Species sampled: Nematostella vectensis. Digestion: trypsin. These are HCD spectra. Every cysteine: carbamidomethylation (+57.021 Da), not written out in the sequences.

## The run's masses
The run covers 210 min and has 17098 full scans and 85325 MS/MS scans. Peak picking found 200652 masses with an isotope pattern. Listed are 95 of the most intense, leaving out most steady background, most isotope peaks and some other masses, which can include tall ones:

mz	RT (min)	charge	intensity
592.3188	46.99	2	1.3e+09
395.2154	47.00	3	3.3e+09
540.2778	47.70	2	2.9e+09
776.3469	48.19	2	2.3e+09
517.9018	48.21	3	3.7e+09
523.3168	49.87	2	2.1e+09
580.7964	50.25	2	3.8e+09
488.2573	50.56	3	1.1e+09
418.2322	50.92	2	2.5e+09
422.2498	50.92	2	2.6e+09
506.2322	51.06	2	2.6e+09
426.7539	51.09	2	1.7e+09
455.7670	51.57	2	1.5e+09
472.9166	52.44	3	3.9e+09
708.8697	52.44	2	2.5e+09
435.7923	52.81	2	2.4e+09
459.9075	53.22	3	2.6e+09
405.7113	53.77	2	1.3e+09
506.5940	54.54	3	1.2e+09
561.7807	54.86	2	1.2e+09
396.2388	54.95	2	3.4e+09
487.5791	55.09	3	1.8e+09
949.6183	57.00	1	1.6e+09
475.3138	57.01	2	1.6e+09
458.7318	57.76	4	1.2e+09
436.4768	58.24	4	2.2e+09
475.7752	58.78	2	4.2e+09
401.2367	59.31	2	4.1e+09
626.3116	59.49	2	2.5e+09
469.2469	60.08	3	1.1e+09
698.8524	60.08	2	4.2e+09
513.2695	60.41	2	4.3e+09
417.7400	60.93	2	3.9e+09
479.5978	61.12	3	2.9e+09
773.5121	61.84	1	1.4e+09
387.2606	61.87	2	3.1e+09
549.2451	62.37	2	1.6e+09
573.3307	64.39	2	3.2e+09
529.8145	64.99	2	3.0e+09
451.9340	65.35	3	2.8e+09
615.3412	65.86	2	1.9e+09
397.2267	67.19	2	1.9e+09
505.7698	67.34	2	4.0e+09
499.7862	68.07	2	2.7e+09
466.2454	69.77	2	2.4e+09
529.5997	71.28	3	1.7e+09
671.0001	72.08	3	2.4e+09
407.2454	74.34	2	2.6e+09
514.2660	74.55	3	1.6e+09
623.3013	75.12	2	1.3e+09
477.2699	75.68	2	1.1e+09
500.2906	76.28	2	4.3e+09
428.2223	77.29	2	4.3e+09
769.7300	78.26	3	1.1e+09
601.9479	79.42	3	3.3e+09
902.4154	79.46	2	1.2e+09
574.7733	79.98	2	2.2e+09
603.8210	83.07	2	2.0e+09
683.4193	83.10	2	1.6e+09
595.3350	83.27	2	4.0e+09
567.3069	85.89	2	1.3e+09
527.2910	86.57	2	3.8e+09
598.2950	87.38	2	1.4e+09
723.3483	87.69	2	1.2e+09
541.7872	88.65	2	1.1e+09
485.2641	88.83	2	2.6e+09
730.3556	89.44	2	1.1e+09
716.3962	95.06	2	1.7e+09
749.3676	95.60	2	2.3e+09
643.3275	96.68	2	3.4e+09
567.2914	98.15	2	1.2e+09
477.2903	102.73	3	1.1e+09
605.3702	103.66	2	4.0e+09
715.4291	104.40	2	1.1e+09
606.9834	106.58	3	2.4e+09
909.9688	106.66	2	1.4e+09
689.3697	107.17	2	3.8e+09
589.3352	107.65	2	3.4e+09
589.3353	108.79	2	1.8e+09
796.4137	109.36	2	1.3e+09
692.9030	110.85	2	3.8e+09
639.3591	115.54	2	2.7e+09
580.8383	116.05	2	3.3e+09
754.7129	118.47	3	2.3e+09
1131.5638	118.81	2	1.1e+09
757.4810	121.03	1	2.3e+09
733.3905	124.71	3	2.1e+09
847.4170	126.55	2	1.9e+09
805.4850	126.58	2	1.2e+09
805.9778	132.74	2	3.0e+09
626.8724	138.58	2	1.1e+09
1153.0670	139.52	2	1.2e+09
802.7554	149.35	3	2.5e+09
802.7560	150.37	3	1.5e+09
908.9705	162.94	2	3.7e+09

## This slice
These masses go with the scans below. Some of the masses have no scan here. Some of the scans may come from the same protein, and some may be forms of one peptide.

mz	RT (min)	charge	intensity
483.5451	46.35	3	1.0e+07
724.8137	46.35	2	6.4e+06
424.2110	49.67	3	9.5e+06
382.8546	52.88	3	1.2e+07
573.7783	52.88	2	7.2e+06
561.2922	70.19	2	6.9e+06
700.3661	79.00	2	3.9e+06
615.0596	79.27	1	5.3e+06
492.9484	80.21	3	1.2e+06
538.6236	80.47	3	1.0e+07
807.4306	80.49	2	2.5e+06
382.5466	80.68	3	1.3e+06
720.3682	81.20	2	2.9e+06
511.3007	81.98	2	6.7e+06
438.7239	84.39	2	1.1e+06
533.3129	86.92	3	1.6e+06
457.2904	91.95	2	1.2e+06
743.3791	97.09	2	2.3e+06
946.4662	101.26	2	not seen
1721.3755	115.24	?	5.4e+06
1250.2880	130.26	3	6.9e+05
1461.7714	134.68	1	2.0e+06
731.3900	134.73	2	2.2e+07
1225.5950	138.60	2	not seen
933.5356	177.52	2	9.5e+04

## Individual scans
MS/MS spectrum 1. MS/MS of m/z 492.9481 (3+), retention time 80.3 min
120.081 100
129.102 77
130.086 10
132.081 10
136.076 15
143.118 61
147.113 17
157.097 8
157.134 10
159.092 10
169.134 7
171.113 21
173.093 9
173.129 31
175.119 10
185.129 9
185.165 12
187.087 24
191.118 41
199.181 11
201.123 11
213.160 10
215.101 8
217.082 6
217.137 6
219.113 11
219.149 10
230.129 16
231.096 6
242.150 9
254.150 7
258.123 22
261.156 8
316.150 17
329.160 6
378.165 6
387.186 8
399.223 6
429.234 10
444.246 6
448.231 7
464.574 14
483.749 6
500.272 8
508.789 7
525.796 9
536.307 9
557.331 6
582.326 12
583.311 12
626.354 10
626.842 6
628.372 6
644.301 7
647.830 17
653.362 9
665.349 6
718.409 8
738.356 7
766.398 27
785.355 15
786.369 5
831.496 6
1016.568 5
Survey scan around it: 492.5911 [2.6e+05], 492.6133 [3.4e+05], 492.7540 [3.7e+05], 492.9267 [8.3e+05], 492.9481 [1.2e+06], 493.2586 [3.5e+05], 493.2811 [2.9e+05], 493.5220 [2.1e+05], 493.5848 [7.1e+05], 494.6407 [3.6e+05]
Interpreted peaks: y1 +K at 147.113, y2 +N at 261.156, y6 at 718.409, y7 +L at 831.496, y9 +GQ at 1016.568, y9²⁺ at 508.789, y10²⁺ +F at 582.326, y12²⁺ +AA at 653.362, b2 +GI at 171.113, b3 +A at 242.150, y1-H2O at 129.102, y1-NH3 at 130.086, y9-NH3²⁺ at 500.272, a2 at 143.118, imm(F) at 120.081
Candidates:
1. GIAAFGQLTDKLNK at M+1, 99%

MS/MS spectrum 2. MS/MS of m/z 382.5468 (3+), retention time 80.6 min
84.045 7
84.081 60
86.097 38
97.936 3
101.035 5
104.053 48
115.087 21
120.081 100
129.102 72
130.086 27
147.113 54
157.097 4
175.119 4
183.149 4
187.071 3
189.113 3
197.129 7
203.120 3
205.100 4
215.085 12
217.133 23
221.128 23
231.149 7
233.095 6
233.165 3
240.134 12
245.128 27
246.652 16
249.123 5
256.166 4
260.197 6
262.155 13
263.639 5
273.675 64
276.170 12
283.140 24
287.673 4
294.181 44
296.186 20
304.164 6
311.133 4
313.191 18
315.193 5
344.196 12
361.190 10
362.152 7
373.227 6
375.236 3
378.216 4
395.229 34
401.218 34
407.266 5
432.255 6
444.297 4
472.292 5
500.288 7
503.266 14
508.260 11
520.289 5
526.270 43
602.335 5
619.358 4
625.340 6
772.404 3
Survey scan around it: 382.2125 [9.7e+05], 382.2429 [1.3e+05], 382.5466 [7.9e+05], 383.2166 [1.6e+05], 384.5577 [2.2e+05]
Interpreted peaks: y1 +K at 147.113, y2 +F at 294.181, y3 +T at 395.229, y4 +M at 526.270, y4²⁺ at 263.639, y5 +V at 625.340, y6 +F at 772.404, b2 +FK at 276.170, b3 +P at 373.227, b4 +F at 520.289, b5 +V at 619.358, y1-H2O at 129.102, y1-NH3 at 130.086, y3-H2O²⁺ at 189.113, y4-H2O at 508.260, y5-H2O²⁺ at 304.164, b4-NH3 at 503.266, b5-NH3 at 602.335, int. MT-CO at 205.100, int. MT-H2O at 215.085, int. PF-CO at 217.133, int. TF-CO at 221.128, int. MT at 233.095, int. PF at 245.128, int. TF at 249.123, int. PFV at 344.196, int. KPFV at 472.292, imm(K-NH3) at 84.081, imm(M) at 104.053, imm(F) at 120.081
Candidates:
1. FKPFVMTFK at M+1, 99%

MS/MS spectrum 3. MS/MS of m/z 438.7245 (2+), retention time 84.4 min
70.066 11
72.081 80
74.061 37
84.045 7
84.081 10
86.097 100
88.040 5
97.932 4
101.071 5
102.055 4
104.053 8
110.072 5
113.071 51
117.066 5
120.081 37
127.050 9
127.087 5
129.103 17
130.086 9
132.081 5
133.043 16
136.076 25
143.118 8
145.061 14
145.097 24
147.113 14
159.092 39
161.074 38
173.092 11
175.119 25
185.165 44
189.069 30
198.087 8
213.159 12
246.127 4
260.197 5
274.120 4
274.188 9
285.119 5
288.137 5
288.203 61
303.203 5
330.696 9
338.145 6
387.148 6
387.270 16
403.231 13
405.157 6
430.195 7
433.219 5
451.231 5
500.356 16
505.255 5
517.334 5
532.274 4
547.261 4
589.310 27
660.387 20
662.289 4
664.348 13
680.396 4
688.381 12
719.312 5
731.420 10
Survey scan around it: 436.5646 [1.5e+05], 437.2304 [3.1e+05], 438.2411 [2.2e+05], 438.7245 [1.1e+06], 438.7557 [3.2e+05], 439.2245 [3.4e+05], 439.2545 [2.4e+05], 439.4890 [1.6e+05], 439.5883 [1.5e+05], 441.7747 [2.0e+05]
Interpreted peaks: y1 +R at 175.119, y2 +L at 288.203, y3 +D at 403.231, y4 +W at 589.310, y5 +V at 688.381, b2 +GM at 189.069, b3 +V at 288.137, a2 at 161.074, imm(V) at 72.081, imm(L/I) at 86.097, imm(D) at 88.040, imm(M) at 104.053, imm(W) at 159.092
Candidates:
1. GMVWDLR, 98%

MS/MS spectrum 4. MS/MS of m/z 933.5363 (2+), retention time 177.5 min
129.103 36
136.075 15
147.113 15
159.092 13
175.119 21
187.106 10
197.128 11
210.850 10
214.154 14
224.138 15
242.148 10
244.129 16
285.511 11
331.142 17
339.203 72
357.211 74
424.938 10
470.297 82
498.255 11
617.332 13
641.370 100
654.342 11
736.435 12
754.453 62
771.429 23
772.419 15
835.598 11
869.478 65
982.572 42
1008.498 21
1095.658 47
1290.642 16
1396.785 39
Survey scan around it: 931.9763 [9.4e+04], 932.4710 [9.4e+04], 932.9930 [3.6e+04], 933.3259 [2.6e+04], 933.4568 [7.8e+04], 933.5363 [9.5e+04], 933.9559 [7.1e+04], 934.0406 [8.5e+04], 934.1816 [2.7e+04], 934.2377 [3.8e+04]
Interpreted peaks: y1 +R at 175.119, y6 at 641.370, y7 +L at 754.453, y8 +D at 869.478, y9 +L at 982.572, y10 +L at 1095.658, y13 +SDV at 1396.785, b2 +(carb)-LS at 244.129, b3 +L at 357.211, b4 +I at 470.297, b7 +SDV at 771.429, b3-H2O at 339.203, b6-H2O at 654.342, a1 at 129.103
Candidates:
1. (carb)-LSLISDVLLDLPAQAVR, 90%

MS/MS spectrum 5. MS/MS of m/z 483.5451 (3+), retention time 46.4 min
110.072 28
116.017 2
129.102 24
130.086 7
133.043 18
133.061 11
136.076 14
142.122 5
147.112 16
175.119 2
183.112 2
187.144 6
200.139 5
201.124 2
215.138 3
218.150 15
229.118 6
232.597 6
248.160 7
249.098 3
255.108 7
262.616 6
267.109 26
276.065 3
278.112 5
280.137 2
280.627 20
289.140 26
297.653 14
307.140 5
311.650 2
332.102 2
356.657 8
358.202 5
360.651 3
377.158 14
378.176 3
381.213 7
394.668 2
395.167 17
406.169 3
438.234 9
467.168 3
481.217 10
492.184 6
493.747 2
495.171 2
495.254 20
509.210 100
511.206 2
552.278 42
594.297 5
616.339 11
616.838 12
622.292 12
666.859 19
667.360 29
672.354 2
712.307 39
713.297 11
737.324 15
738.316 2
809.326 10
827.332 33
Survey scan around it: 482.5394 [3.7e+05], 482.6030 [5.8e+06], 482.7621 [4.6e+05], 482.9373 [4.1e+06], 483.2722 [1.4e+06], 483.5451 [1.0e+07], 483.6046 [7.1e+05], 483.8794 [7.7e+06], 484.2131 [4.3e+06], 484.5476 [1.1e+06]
Interpreted peaks: y1 +K at 147.112, y2 +A at 218.150, y3 +Y at 381.213, y4 +G at 438.234, y5 +G at 495.254, y6 +G at 552.278, y7 +C at 712.307, y7²⁺ at 356.657, y8 +D at 827.332, b2 +HE at 267.109, b3 +Q at 395.167, b4 +N at 509.210, b4²⁺ at 255.108, b5 +I at 622.292, b5²⁺ at 311.650, b6 +D at 737.324, y1-H2O at 129.102, y1-NH3 at 130.086, y2-H2O at 200.139, y2-NH3 at 201.124, y8-H2O at 809.326, b2-H2O at 249.098, b3-H2O at 377.158, b4-NH3 at 492.184, b6-NH3²⁺ at 360.651, a4 at 481.217, a5 at 594.297, int. ID at 229.118, int. DC at 276.065, int. GGY at 278.112, int. CGGG at 332.102, imm(H) at 110.072, imm(C(cam)) at 133.043, imm(Y) at 136.076
Candidates:
1. HEQNIDCGGGYAK, 99%

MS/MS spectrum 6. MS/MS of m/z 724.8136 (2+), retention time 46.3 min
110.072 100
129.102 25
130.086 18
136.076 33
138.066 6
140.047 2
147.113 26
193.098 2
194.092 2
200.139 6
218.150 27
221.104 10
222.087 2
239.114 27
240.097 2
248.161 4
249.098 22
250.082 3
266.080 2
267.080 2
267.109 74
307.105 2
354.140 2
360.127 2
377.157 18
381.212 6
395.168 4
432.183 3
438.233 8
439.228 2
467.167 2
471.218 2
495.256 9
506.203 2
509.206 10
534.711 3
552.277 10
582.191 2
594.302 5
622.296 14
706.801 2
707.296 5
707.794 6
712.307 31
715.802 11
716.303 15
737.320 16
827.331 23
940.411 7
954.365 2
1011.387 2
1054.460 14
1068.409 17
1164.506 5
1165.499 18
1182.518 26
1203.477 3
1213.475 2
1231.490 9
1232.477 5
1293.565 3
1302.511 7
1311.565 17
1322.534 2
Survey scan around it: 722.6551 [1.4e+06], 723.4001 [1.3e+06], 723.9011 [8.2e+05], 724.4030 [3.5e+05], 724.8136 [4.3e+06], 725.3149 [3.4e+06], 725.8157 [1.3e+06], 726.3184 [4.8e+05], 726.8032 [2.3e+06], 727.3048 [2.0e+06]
Same neutral mass as scan 5, in a different charge state and at about the same time. The peaks in common include that scan's y1, y2, y3, y4, y5, y6, y7 and y8.
Interpreted peaks: y1 +K at 147.113, y2 +A at 218.150, y3 +Y at 381.212, y4 +G at 438.233, y5 +G at 495.256, y6 +G at 552.277, y7 +C at 712.307, y8 +D at 827.331, y9 +I at 940.411, y10 +N at 1054.460, y11 +Q at 1182.518, y12 +E at 1311.565, b2 +HE at 267.109, b3 +Q at 395.168, b4 +N at 509.206, b5 +I at 622.296, b6 +D at 737.320, b8 +CG at 954.365, b9 +G at 1011.387, b9²⁺ at 506.203, b10 +G at 1068.409, b10²⁺ at 534.711, b11 +Y at 1231.490, b12 +A at 1302.511, y1-H2O at 129.102, y1-NH3 at 130.086, y2-H2O at 200.139, y11-H2O at 1164.506, y11-NH3 at 1165.499, y12-H2O at 1293.565, b2-H2O at 249.098, b3-H2O at 377.157, b11-H2O at 1213.475, a2 at 239.114, a5 at 594.302, a11 at 1203.477, precursor-H2O²⁺ at 715.802, precursor-NH3²⁺ at 716.303, int. QNID at 471.218, imm(H) at 110.072, imm(Y) at 136.076
Candidates:
1. HEQNIDCGGGYAK, 99%

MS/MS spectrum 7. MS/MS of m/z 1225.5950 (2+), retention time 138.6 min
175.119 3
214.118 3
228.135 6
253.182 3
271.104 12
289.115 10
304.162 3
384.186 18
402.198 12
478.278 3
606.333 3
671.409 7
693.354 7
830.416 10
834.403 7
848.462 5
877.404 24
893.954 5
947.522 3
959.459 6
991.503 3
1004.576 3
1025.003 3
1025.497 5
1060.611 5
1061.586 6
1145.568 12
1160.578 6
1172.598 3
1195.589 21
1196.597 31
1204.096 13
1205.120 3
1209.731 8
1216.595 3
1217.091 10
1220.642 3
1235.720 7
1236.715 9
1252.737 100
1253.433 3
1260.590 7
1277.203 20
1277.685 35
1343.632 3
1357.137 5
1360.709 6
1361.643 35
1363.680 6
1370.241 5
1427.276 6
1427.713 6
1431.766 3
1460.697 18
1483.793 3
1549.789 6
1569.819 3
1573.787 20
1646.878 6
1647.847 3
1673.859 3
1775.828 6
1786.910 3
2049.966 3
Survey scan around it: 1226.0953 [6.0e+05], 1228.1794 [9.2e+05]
Interpreted peaks: y6 at 693.354, y7 +H at 830.416, y8 +E at 959.459, y10 +SV at 1145.568, y11 +D at 1260.590, y12 +T at 1361.643, y13 +V at 1460.697, y14 +L at 1573.787, y16 +NV at 1786.910, y16²⁺ at 893.954, y18²⁺ +FD at 1025.003, y21²⁺ +GTI at 1160.578, b3 +(carb)-SGT at 289.115, b4 +I at 402.198, b8 at 877.404, y12-H2O at 1343.632, b3-H2O at 271.104, b4-H2O at 384.186, b11-H2O at 1172.598, precursor-H2O²⁺ at 1216.595, precursor-NH3²⁺ at 1217.091, y18²⁺+i at 1025.497
Candidates:
1. (carb)-SGTIFDNVLVTDSVEHAEQFAK, 90%

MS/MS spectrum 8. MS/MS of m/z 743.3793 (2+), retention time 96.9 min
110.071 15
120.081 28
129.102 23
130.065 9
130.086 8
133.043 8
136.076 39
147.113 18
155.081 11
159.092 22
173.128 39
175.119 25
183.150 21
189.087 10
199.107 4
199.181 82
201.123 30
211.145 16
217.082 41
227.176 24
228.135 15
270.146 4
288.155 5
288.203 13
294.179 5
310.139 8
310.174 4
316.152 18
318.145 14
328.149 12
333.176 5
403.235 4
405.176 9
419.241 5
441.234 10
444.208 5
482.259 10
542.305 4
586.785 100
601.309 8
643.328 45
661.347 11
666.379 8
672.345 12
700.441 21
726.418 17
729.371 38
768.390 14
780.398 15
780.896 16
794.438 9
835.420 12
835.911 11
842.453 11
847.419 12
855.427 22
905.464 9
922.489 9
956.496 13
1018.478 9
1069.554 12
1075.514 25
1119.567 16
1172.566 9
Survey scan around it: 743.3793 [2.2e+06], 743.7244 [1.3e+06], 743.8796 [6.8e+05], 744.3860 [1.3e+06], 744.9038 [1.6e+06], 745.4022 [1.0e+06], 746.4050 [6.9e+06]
Interpreted peaks: y1 +K at 147.113, y2 +Y at 310.174, y4 +AT at 482.259, y6 +AL at 666.379, y7 +Q at 794.438, y8 +Q at 922.489, y9 +F at 1069.554, y11²⁺ +SE at 643.328, b2 +SL at 201.123, b3 +S at 288.155, y1-H2O at 129.102, y1-NH3 at 130.086, y8-NH3 at 905.464, b3-H2O at 270.146, a2 at 173.128, int. EFQ at 405.176, imm(F) at 120.081, imm(Y) at 136.076
Candidates:
1. SLSEFQQALATYK, 99%

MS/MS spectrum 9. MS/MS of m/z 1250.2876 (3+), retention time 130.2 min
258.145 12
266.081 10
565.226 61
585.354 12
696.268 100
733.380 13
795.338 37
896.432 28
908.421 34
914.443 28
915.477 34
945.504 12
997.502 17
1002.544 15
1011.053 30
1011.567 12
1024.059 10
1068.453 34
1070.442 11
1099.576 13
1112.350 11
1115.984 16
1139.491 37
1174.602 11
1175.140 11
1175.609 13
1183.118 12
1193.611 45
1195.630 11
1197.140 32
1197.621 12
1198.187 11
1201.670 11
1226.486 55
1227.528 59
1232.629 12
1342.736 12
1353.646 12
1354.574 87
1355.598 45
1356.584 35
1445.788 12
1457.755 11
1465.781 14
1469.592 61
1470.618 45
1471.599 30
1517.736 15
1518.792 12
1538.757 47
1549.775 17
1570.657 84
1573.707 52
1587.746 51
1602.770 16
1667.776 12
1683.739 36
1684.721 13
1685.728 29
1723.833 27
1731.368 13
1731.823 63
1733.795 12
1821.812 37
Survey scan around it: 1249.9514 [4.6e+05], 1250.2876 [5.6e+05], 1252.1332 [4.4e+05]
Interpreted peaks: nothing assigned
Candidates: unassigned

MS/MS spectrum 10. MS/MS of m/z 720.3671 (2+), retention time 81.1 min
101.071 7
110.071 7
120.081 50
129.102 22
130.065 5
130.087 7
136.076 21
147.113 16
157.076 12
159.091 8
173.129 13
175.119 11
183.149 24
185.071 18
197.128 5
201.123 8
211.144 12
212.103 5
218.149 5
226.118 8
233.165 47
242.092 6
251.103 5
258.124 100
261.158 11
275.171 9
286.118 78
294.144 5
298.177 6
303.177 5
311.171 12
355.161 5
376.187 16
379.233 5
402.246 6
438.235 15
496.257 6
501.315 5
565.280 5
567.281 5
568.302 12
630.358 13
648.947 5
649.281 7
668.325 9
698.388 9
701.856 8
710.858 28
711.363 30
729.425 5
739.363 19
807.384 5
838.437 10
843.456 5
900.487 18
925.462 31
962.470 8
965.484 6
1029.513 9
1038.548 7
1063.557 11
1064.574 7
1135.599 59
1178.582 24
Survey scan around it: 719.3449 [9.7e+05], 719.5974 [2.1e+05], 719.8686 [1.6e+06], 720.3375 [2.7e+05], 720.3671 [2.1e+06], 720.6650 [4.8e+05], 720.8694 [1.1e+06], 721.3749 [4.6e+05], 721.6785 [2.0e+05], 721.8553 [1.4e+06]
Interpreted peaks: y1 +R at 175.119, y2 +Q at 303.177, y3 +V at 402.246, y4 +V at 501.315, y5 +E at 630.358, y6 +V at 729.425, y8 +GN at 900.487, y9 +Y at 1063.557, y10 +D at 1178.582, b2 +FI at 261.158, b3 +D at 376.187, a2 at 233.165, precursor-H2O²⁺ at 710.858, precursor-NH3²⁺ at 711.363, imm(Q) at 101.071, imm(F) at 120.081, imm(Y) at 136.076
Candidates:
1. FIDYGNVEVVQR at M+1, 99%

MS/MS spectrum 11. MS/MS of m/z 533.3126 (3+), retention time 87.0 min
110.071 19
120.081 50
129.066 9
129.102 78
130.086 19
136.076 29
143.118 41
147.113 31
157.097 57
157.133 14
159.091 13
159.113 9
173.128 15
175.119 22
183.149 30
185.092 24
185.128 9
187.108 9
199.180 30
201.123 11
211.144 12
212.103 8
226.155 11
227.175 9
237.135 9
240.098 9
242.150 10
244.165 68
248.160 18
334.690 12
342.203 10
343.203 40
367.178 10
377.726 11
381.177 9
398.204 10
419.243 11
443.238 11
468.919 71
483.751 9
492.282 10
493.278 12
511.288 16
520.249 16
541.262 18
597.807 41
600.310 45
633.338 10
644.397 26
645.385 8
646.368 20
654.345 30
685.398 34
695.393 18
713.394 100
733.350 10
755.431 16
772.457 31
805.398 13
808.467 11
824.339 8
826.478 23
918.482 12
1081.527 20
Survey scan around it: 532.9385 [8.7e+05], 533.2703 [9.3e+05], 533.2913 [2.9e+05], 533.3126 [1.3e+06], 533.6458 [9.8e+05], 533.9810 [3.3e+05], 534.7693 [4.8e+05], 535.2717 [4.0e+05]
Interpreted peaks: y1 +K at 147.113, y2 +P at 244.165, y6 at 644.397, y7 +Q at 772.457, b2 +SI at 201.123, b5 +RDQ at 600.310, b6 +L at 713.394, b7 +I at 826.478, y1-H2O at 129.102, y1-NH3 at 130.086, y2-H2O at 226.155, y7-NH3 at 755.431, y7-H2O²⁺ at 377.726, b7-H2O at 808.467, a2 at 173.128, a6 at 685.398
Candidates:
1. SIRDQLIQSVTIPK, 99%

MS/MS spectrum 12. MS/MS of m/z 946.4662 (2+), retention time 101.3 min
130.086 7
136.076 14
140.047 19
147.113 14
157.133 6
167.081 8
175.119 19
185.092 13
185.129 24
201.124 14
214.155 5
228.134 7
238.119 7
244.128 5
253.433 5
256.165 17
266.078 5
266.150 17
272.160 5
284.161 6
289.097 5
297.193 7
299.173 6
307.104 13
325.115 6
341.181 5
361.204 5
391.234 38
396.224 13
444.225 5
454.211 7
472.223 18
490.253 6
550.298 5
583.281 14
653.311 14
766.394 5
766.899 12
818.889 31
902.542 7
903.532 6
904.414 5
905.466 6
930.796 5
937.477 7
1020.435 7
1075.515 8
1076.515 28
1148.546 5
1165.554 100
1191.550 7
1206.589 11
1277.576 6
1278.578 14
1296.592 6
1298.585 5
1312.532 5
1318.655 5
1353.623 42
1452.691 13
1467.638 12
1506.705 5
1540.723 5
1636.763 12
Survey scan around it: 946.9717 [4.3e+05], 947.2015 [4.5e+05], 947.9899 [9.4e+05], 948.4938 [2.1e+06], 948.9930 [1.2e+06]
Interpreted peaks: y1 +K at 147.113, y3 +VD at 361.204, y4 +E at 490.253, y5 +Y at 653.311, y6 +L at 766.394, y10 at 1165.554, y10²⁺ at 583.281, y11 +M at 1296.592, y12 +G at 1353.623, y13 +V at 1452.691, y15 +PS at 1636.763, y15²⁺ at 818.889, b2 +IA at 185.129, b3 +A at 256.165, y1-NH3 at 130.086, y2-H2O at 244.128, y10-NH3 at 1148.546, y11-H2O at 1278.578, a2 at 157.133, precursor-H2O²⁺ at 937.477, int. PS-H2O at 167.081, int. PS at 185.092, int. PSV-H2O at 266.150, int. PSV at 284.161, int. PSVG at 341.181, int. PSVGM at 472.223, imm(Y) at 136.076
Candidates:
1. IAAPSVGMPCAALYEVDK, 99%

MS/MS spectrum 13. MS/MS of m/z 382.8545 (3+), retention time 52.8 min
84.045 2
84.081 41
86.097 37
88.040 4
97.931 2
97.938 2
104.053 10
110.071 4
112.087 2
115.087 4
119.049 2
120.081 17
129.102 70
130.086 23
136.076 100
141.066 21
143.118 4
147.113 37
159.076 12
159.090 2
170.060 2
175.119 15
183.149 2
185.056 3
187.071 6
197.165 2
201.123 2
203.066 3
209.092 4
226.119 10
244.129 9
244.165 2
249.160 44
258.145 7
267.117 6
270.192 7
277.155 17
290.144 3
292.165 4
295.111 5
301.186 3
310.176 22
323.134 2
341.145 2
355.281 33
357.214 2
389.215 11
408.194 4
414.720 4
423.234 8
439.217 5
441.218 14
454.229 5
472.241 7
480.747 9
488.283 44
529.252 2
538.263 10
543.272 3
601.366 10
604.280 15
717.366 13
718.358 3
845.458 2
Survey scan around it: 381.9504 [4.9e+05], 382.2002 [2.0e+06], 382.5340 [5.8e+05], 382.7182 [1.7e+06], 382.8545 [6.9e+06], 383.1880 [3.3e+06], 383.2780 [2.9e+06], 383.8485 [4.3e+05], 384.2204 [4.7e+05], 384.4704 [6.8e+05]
Interpreted peaks: y1 +K at 147.113, y2 +Y at 310.176, y3 +M at 441.218, y4 +Y at 604.280, y5 +L at 717.366, y6 +K at 845.458, y6²⁺ at 423.234, y7²⁺ +D at 480.747, y8²⁺ +D at 538.263, b2 +AD at 187.071, b5 +DKL at 543.272, y1-H2O at 129.102, y1-NH3 at 130.086, y2-H2O at 292.165, y6-NH3²⁺ at 414.720, y8-H2O²⁺ at 529.252, a2 at 159.076, int. DK at 244.129, int. LY-CO at 249.160, int. YM-CO at 267.117, int. LY at 277.155, int. YM at 295.111, int. DKL at 357.214, int. LYM at 408.194, int. DDKL at 472.241, imm(K-NH3) at 84.081, imm(L/I) at 86.097, imm(D) at 88.040, imm(M) at 104.053, imm(Y) at 136.076
Candidates:
1. ADDKLYMYK, 99%

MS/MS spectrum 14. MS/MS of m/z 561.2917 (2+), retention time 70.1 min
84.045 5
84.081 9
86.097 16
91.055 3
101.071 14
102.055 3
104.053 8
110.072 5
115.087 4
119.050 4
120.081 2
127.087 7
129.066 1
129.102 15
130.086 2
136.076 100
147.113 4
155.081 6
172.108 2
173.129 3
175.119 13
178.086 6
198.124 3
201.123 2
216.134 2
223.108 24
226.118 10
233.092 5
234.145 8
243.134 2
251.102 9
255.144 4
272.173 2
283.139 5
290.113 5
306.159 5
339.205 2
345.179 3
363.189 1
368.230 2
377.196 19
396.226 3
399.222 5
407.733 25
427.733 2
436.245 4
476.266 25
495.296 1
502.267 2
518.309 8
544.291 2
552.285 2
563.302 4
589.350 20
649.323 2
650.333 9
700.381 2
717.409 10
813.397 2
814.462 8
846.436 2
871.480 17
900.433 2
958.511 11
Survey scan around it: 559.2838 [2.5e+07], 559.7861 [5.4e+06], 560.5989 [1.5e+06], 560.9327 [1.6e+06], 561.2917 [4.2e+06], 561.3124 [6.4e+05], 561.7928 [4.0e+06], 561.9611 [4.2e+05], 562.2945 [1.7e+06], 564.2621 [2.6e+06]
Interpreted peaks: y1 +R at 175.119, y2 +M at 306.159, y3 +A at 377.196, y4 +V at 476.266, y5 +L at 589.350, y6 +Q at 717.409, y7 +P at 814.462, y7²⁺ at 407.733, y8 +G at 871.480, y8²⁺ at 436.245, y9 +S at 958.511, b2 +YS at 251.102, y6-NH3 at 700.381, y7-NH3²⁺ at 399.222, y8-NH3²⁺ at 427.733, b2-H2O at 233.092, b3-H2O at 290.113, a2 at 223.108, precursor-H2O²⁺ at 552.285, int. GP-CO at 127.087, int. GP at 155.081, int. PQ-CO at 198.124, int. PQ at 226.118, int. GPQ at 283.139, int. PQL at 339.205, int. GPQL at 396.226, imm(Q-NH3) at 84.045, imm(L/I) at 86.097, imm(Q) at 101.071, imm(M) at 104.053, imm(Y) at 136.076
Candidates:
1. YSGPQLVAMR, 99%

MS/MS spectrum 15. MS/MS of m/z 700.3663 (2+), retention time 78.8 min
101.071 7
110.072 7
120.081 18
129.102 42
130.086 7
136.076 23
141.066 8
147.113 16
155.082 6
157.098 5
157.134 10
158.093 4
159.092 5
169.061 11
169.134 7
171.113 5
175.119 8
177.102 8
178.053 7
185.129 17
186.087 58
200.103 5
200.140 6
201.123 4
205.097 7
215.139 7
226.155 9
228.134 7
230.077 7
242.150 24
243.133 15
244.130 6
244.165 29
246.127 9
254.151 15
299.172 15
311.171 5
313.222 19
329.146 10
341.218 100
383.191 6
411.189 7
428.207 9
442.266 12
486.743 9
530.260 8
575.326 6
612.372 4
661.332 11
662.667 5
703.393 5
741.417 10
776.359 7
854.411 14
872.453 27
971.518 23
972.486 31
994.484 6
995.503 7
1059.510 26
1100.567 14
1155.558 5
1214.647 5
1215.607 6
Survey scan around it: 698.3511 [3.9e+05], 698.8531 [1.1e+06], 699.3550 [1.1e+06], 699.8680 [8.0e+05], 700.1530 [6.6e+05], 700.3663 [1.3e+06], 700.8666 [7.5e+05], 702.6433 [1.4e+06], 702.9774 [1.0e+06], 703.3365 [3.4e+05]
Interpreted peaks: y1 +K at 147.113, y2 +P at 244.165, y6 at 661.332, y7 +D at 776.359, y9 +PV at 972.486, y9²⁺ at 486.743, y10 +S at 1059.510, y10²⁺ at 530.260, y12 +GV at 1215.607, b2 +LA at 185.129, b3 +G at 242.150, b4 +V at 341.218, y1-H2O at 129.102, y1-NH3 at 130.086, y2-H2O at 226.155, a2 at 157.134, a4 at 313.222, int. AGV at 228.134, int. GVS at 244.130, imm(W) at 159.092
Candidates:
1. LAGVSPVDGSWSPK, 99%

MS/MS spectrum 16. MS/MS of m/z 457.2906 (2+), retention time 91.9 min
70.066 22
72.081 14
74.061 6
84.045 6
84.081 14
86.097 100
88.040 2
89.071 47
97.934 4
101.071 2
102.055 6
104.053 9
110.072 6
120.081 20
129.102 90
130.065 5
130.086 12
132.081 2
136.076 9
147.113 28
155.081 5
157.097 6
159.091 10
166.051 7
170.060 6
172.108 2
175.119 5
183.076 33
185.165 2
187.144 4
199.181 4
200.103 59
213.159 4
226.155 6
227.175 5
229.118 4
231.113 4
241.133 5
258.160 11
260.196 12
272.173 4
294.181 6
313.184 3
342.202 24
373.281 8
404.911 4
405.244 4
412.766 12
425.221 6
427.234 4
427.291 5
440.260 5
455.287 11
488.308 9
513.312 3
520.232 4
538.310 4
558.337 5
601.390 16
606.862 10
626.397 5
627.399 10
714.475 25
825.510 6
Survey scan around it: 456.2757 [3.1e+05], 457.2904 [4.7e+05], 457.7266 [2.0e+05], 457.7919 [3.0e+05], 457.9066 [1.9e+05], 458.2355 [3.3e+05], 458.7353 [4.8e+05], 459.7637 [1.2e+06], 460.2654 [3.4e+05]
Interpreted peaks: y1 +K at 147.113, y2 +I at 260.196, y3 +L at 373.281, y4 +D at 488.308, y5 +L at 601.390, y6 +I at 714.475, b2 +AQ at 200.103, b3 +I at 313.184, y1-H2O at 129.102, y1-NH3 at 130.086, y7-NH3 at 825.510, y7-H2O²⁺ at 412.766, b2-NH3 at 183.076, a2 at 172.108, int. IL-CO at 199.181, int. IL at 227.175, int. LD at 229.118, int. ILD at 342.202, int. ILDL at 455.287, imm(Q-NH3) at 84.045, imm(K-NH3) at 84.081, imm(L/I) at 86.097, imm(D) at 88.040, imm(Q) at 101.071
Candidates:
1. AQILDLIK, 99%

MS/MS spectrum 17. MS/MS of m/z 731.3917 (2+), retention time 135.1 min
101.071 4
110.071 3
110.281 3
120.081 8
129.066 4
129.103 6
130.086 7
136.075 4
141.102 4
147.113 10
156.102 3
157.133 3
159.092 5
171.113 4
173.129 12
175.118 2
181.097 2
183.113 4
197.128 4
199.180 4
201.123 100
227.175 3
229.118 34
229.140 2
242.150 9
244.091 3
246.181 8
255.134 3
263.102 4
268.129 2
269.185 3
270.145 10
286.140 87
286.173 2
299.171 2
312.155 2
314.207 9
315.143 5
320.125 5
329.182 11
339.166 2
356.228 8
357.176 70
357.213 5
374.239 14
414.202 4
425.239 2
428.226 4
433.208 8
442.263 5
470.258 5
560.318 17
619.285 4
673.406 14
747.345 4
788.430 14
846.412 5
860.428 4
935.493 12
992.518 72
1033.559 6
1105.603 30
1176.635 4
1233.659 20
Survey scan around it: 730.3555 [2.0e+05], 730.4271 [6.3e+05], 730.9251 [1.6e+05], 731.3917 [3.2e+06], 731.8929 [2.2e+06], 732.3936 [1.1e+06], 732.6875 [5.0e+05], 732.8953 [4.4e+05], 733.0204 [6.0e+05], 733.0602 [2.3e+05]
Interpreted peaks: y1 +K at 147.113, y2 +V at 246.181, y3 +Q at 374.239, y4 +W at 560.318, y5 +L at 673.406, y6 +D at 788.430, y7 +F at 935.493, y8 +G at 992.518, y9 +I at 1105.603, y10 +A at 1176.635, y11 +G at 1233.659, b2 +DI at 229.118, b3 +G at 286.140, b4 +A at 357.176, b5 +I at 470.258, y1-H2O at 129.103, y1-NH3 at 130.086, y3-H2O at 356.228, y3-NH3 at 357.213, b3-H2O at 268.129, b4-H2O at 339.166, a2 at 201.123, a4 at 329.182, a5 at 442.263, int. GA at 129.066, int. IG at 171.113, int. IGA at 242.150, int. FD at 263.102, int. GAIG at 299.171, int. WQ at 315.143, int. GFD at 320.125, int. LWQ at 428.226, int. IGFD at 433.208, imm(Q) at 101.071, imm(F) at 120.081, imm(W) at 159.092
Candidates:
1. DIGAIGFDLWQVK, 99%

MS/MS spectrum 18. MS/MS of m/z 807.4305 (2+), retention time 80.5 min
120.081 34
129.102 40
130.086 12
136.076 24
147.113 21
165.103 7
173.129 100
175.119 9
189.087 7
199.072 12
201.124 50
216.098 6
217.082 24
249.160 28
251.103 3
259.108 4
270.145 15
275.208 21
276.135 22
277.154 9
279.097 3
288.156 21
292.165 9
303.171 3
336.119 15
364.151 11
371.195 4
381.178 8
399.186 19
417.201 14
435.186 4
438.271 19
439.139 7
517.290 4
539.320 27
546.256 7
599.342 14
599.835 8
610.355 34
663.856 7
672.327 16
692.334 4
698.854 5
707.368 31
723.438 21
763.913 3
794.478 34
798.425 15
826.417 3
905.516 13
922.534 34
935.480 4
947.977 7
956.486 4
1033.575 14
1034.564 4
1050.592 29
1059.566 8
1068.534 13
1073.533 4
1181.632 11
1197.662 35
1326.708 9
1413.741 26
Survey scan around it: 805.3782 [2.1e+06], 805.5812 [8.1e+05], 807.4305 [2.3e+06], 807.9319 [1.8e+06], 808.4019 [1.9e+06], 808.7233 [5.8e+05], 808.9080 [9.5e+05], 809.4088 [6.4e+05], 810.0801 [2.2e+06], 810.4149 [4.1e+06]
Against scan 8, the neutral mass is about 128.10 Da heavier. The peaks in common include that scan's b2, b3 and y1. Shifted by that mass: scan 8's y2 to 438.271 (y3 here), y4 to 610.355 (y5 here), y6 to 794.478 (y7 here), y7 to 922.534 (y8 here), y8 to 1050.592 (y9 here).
Interpreted peaks: y1 +K at 147.113, y2 +K at 275.208, y3 +Y at 438.271, y4 +T at 539.320, y5 +A at 610.355, y6 +L at 723.438, y7 +A at 794.478, y8 +Q at 922.534, y9 +Q at 1050.592, y10 +F at 1197.662, y10²⁺ at 599.342, y11 +E at 1326.708, y11²⁺ at 663.856, y12 +S at 1413.741, y12²⁺ at 707.368, y13²⁺ +L at 763.913, b2 +SL at 201.124, b3 +S at 288.156, b4 +E at 417.201, y1-H2O at 129.102, y1-NH3 at 130.086, y8-NH3 at 905.516, y9-NH3 at 1033.575, y9-NH3²⁺ at 517.290, y12-NH3²⁺ at 698.854, b3-H2O at 270.145, b4-H2O at 399.186, b5-H2O at 546.256, a2 at 173.129, precursor-H2O²⁺ at 798.425, int. SE-CO at 189.087, int. SE-H2O at 199.072, int. SE at 217.082, int. FQ at 276.135, int. YK at 292.165, int. SEF at 364.151, imm(F) at 120.081, imm(Y) at 136.076
Candidates:
1. SLSEFQQALATYKK, 99%

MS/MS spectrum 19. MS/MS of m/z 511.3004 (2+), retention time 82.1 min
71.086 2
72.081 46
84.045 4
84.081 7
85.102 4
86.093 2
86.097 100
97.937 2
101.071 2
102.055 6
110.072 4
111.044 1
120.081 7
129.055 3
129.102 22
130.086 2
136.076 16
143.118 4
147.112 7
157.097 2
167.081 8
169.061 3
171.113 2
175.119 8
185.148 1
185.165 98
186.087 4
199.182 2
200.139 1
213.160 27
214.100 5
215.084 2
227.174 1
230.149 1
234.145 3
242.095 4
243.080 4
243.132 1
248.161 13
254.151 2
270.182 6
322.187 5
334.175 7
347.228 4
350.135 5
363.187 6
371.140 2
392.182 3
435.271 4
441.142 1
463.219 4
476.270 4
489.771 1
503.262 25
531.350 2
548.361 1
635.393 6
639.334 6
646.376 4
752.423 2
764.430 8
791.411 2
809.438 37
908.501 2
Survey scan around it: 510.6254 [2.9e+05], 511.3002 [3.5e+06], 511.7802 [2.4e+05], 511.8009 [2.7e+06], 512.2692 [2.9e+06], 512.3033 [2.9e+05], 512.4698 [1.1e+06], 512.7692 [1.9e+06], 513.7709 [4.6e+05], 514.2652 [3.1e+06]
Interpreted peaks: y1 +K at 147.112, y2 +T at 248.161, y3 +D at 363.187, y4 +L at 476.270, y5 +Y at 639.334, y6 +L at 752.423, y7 +G at 809.438, y8 +V at 908.501, b2 +LV at 213.160, b3 +G at 270.182, y1-H2O at 129.102, y1-NH3 at 130.086, y2-H2O at 230.149, a2 at 185.165, int. GL-CO at 143.118, int. VG at 157.097, int. GL at 171.113, int. GLY at 334.175, int. YLD at 392.182, imm(V) at 72.081, imm(K-NH3) at 84.081, imm(L/I) at 86.097, imm(Y) at 136.076
Candidates:
1. LVGLYLDTK, 99%

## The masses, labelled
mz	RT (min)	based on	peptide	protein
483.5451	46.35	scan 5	HEQNIDCGGGYAK	Calreticulin (A7RK57)
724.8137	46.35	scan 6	HEQNIDCGGGYAK	Calreticulin (A7RK57)
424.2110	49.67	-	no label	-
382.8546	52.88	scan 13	ADDKLYMYK	Calreticulin (A7RK57)
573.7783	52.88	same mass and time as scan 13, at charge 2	ADDKLYMYK	Calreticulin (A7RK57)
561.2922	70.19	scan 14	YSGPQLVAMR	PCI domain-containing protein (A7SXG5)
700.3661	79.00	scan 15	LAGVSPVDGSWSPK	Tudor domain-containing protein (A7SJJ0)
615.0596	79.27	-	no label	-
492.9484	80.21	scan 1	GIAAFGQLTDKLNK at M+1	Tudor domain-containing protein (A7SJJ0)
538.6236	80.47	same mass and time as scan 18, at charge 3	SLSEFQQALATYKK	PCI domain-containing protein (A7SXG5)
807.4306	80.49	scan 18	SLSEFQQALATYKK	PCI domain-containing protein (A7SXG5)
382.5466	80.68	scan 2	FKPFVMTFK at M+1	Tudor domain-containing protein (A7SJJ0)
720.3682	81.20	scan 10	FIDYGNVEVVQR at M+1	Tudor domain-containing protein (A7SJJ0)
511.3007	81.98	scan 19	LVGLYLDTK	PCI domain-containing protein (A7SXG5)
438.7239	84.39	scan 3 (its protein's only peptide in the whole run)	GMVWDLR	Pre-mRNA processing factor 4 (PRP4)-like domain-containing protein (A7RZ49) (rests on one peptide)
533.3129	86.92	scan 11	SIRDQLIQSVTIPK	Tudor domain-containing protein (A7SJJ0)
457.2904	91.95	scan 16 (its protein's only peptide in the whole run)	AQILDLIK	Calcium-transporting ATPase (A7RM93) (rests on one peptide)
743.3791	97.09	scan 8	SLSEFQQALATYK	PCI domain-containing protein (A7SXG5)
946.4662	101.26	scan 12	IAAPSVGMPCAALYEVDK	Tudor domain-containing protein (A7SJJ0)
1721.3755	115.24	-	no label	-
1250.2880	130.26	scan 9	no label	-
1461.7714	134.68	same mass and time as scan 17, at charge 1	DIGAIGFDLWQVK	Calreticulin (A7RK57)
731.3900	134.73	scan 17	DIGAIGFDLWQVK	Calreticulin (A7RK57)
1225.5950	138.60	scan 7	(carb)-SGTIFDNVLVTDSVEHAEQFAK	Calreticulin (A7RK57)
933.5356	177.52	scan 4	(carb)-LSLISDVLLDLPAQAVR	Tudor domain-containing protein (A7SJJ0)

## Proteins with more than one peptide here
- Scans 1, 2, 4, 10, 11, 12 and 15: 7 peptides of Tudor domain-containing protein (NEMVEDRAFT_v1g245679, A7SJJ0). These scans cover residues 1033-1046, 1248-1256, 1283-1296, 1308-1325, 1559-1570, 1592-1605 and 2338-2354 of its 4037 residues.
- Scans 5, 6, 7, 13 and 17: 4 peptides of Calreticulin (NEMVEDRAFT_v1g61368, A7RK57). These scans cover residues 70-82 and 272-315 of its 366 residues.
- Scans 8, 14, 18 and 19: 4 peptides of PCI domain-containing protein (NEMVEDRAFT_v1g219029, A7SXG5). These scans cover residues 129-137, 274-283 and 293-306 of its 405 residues.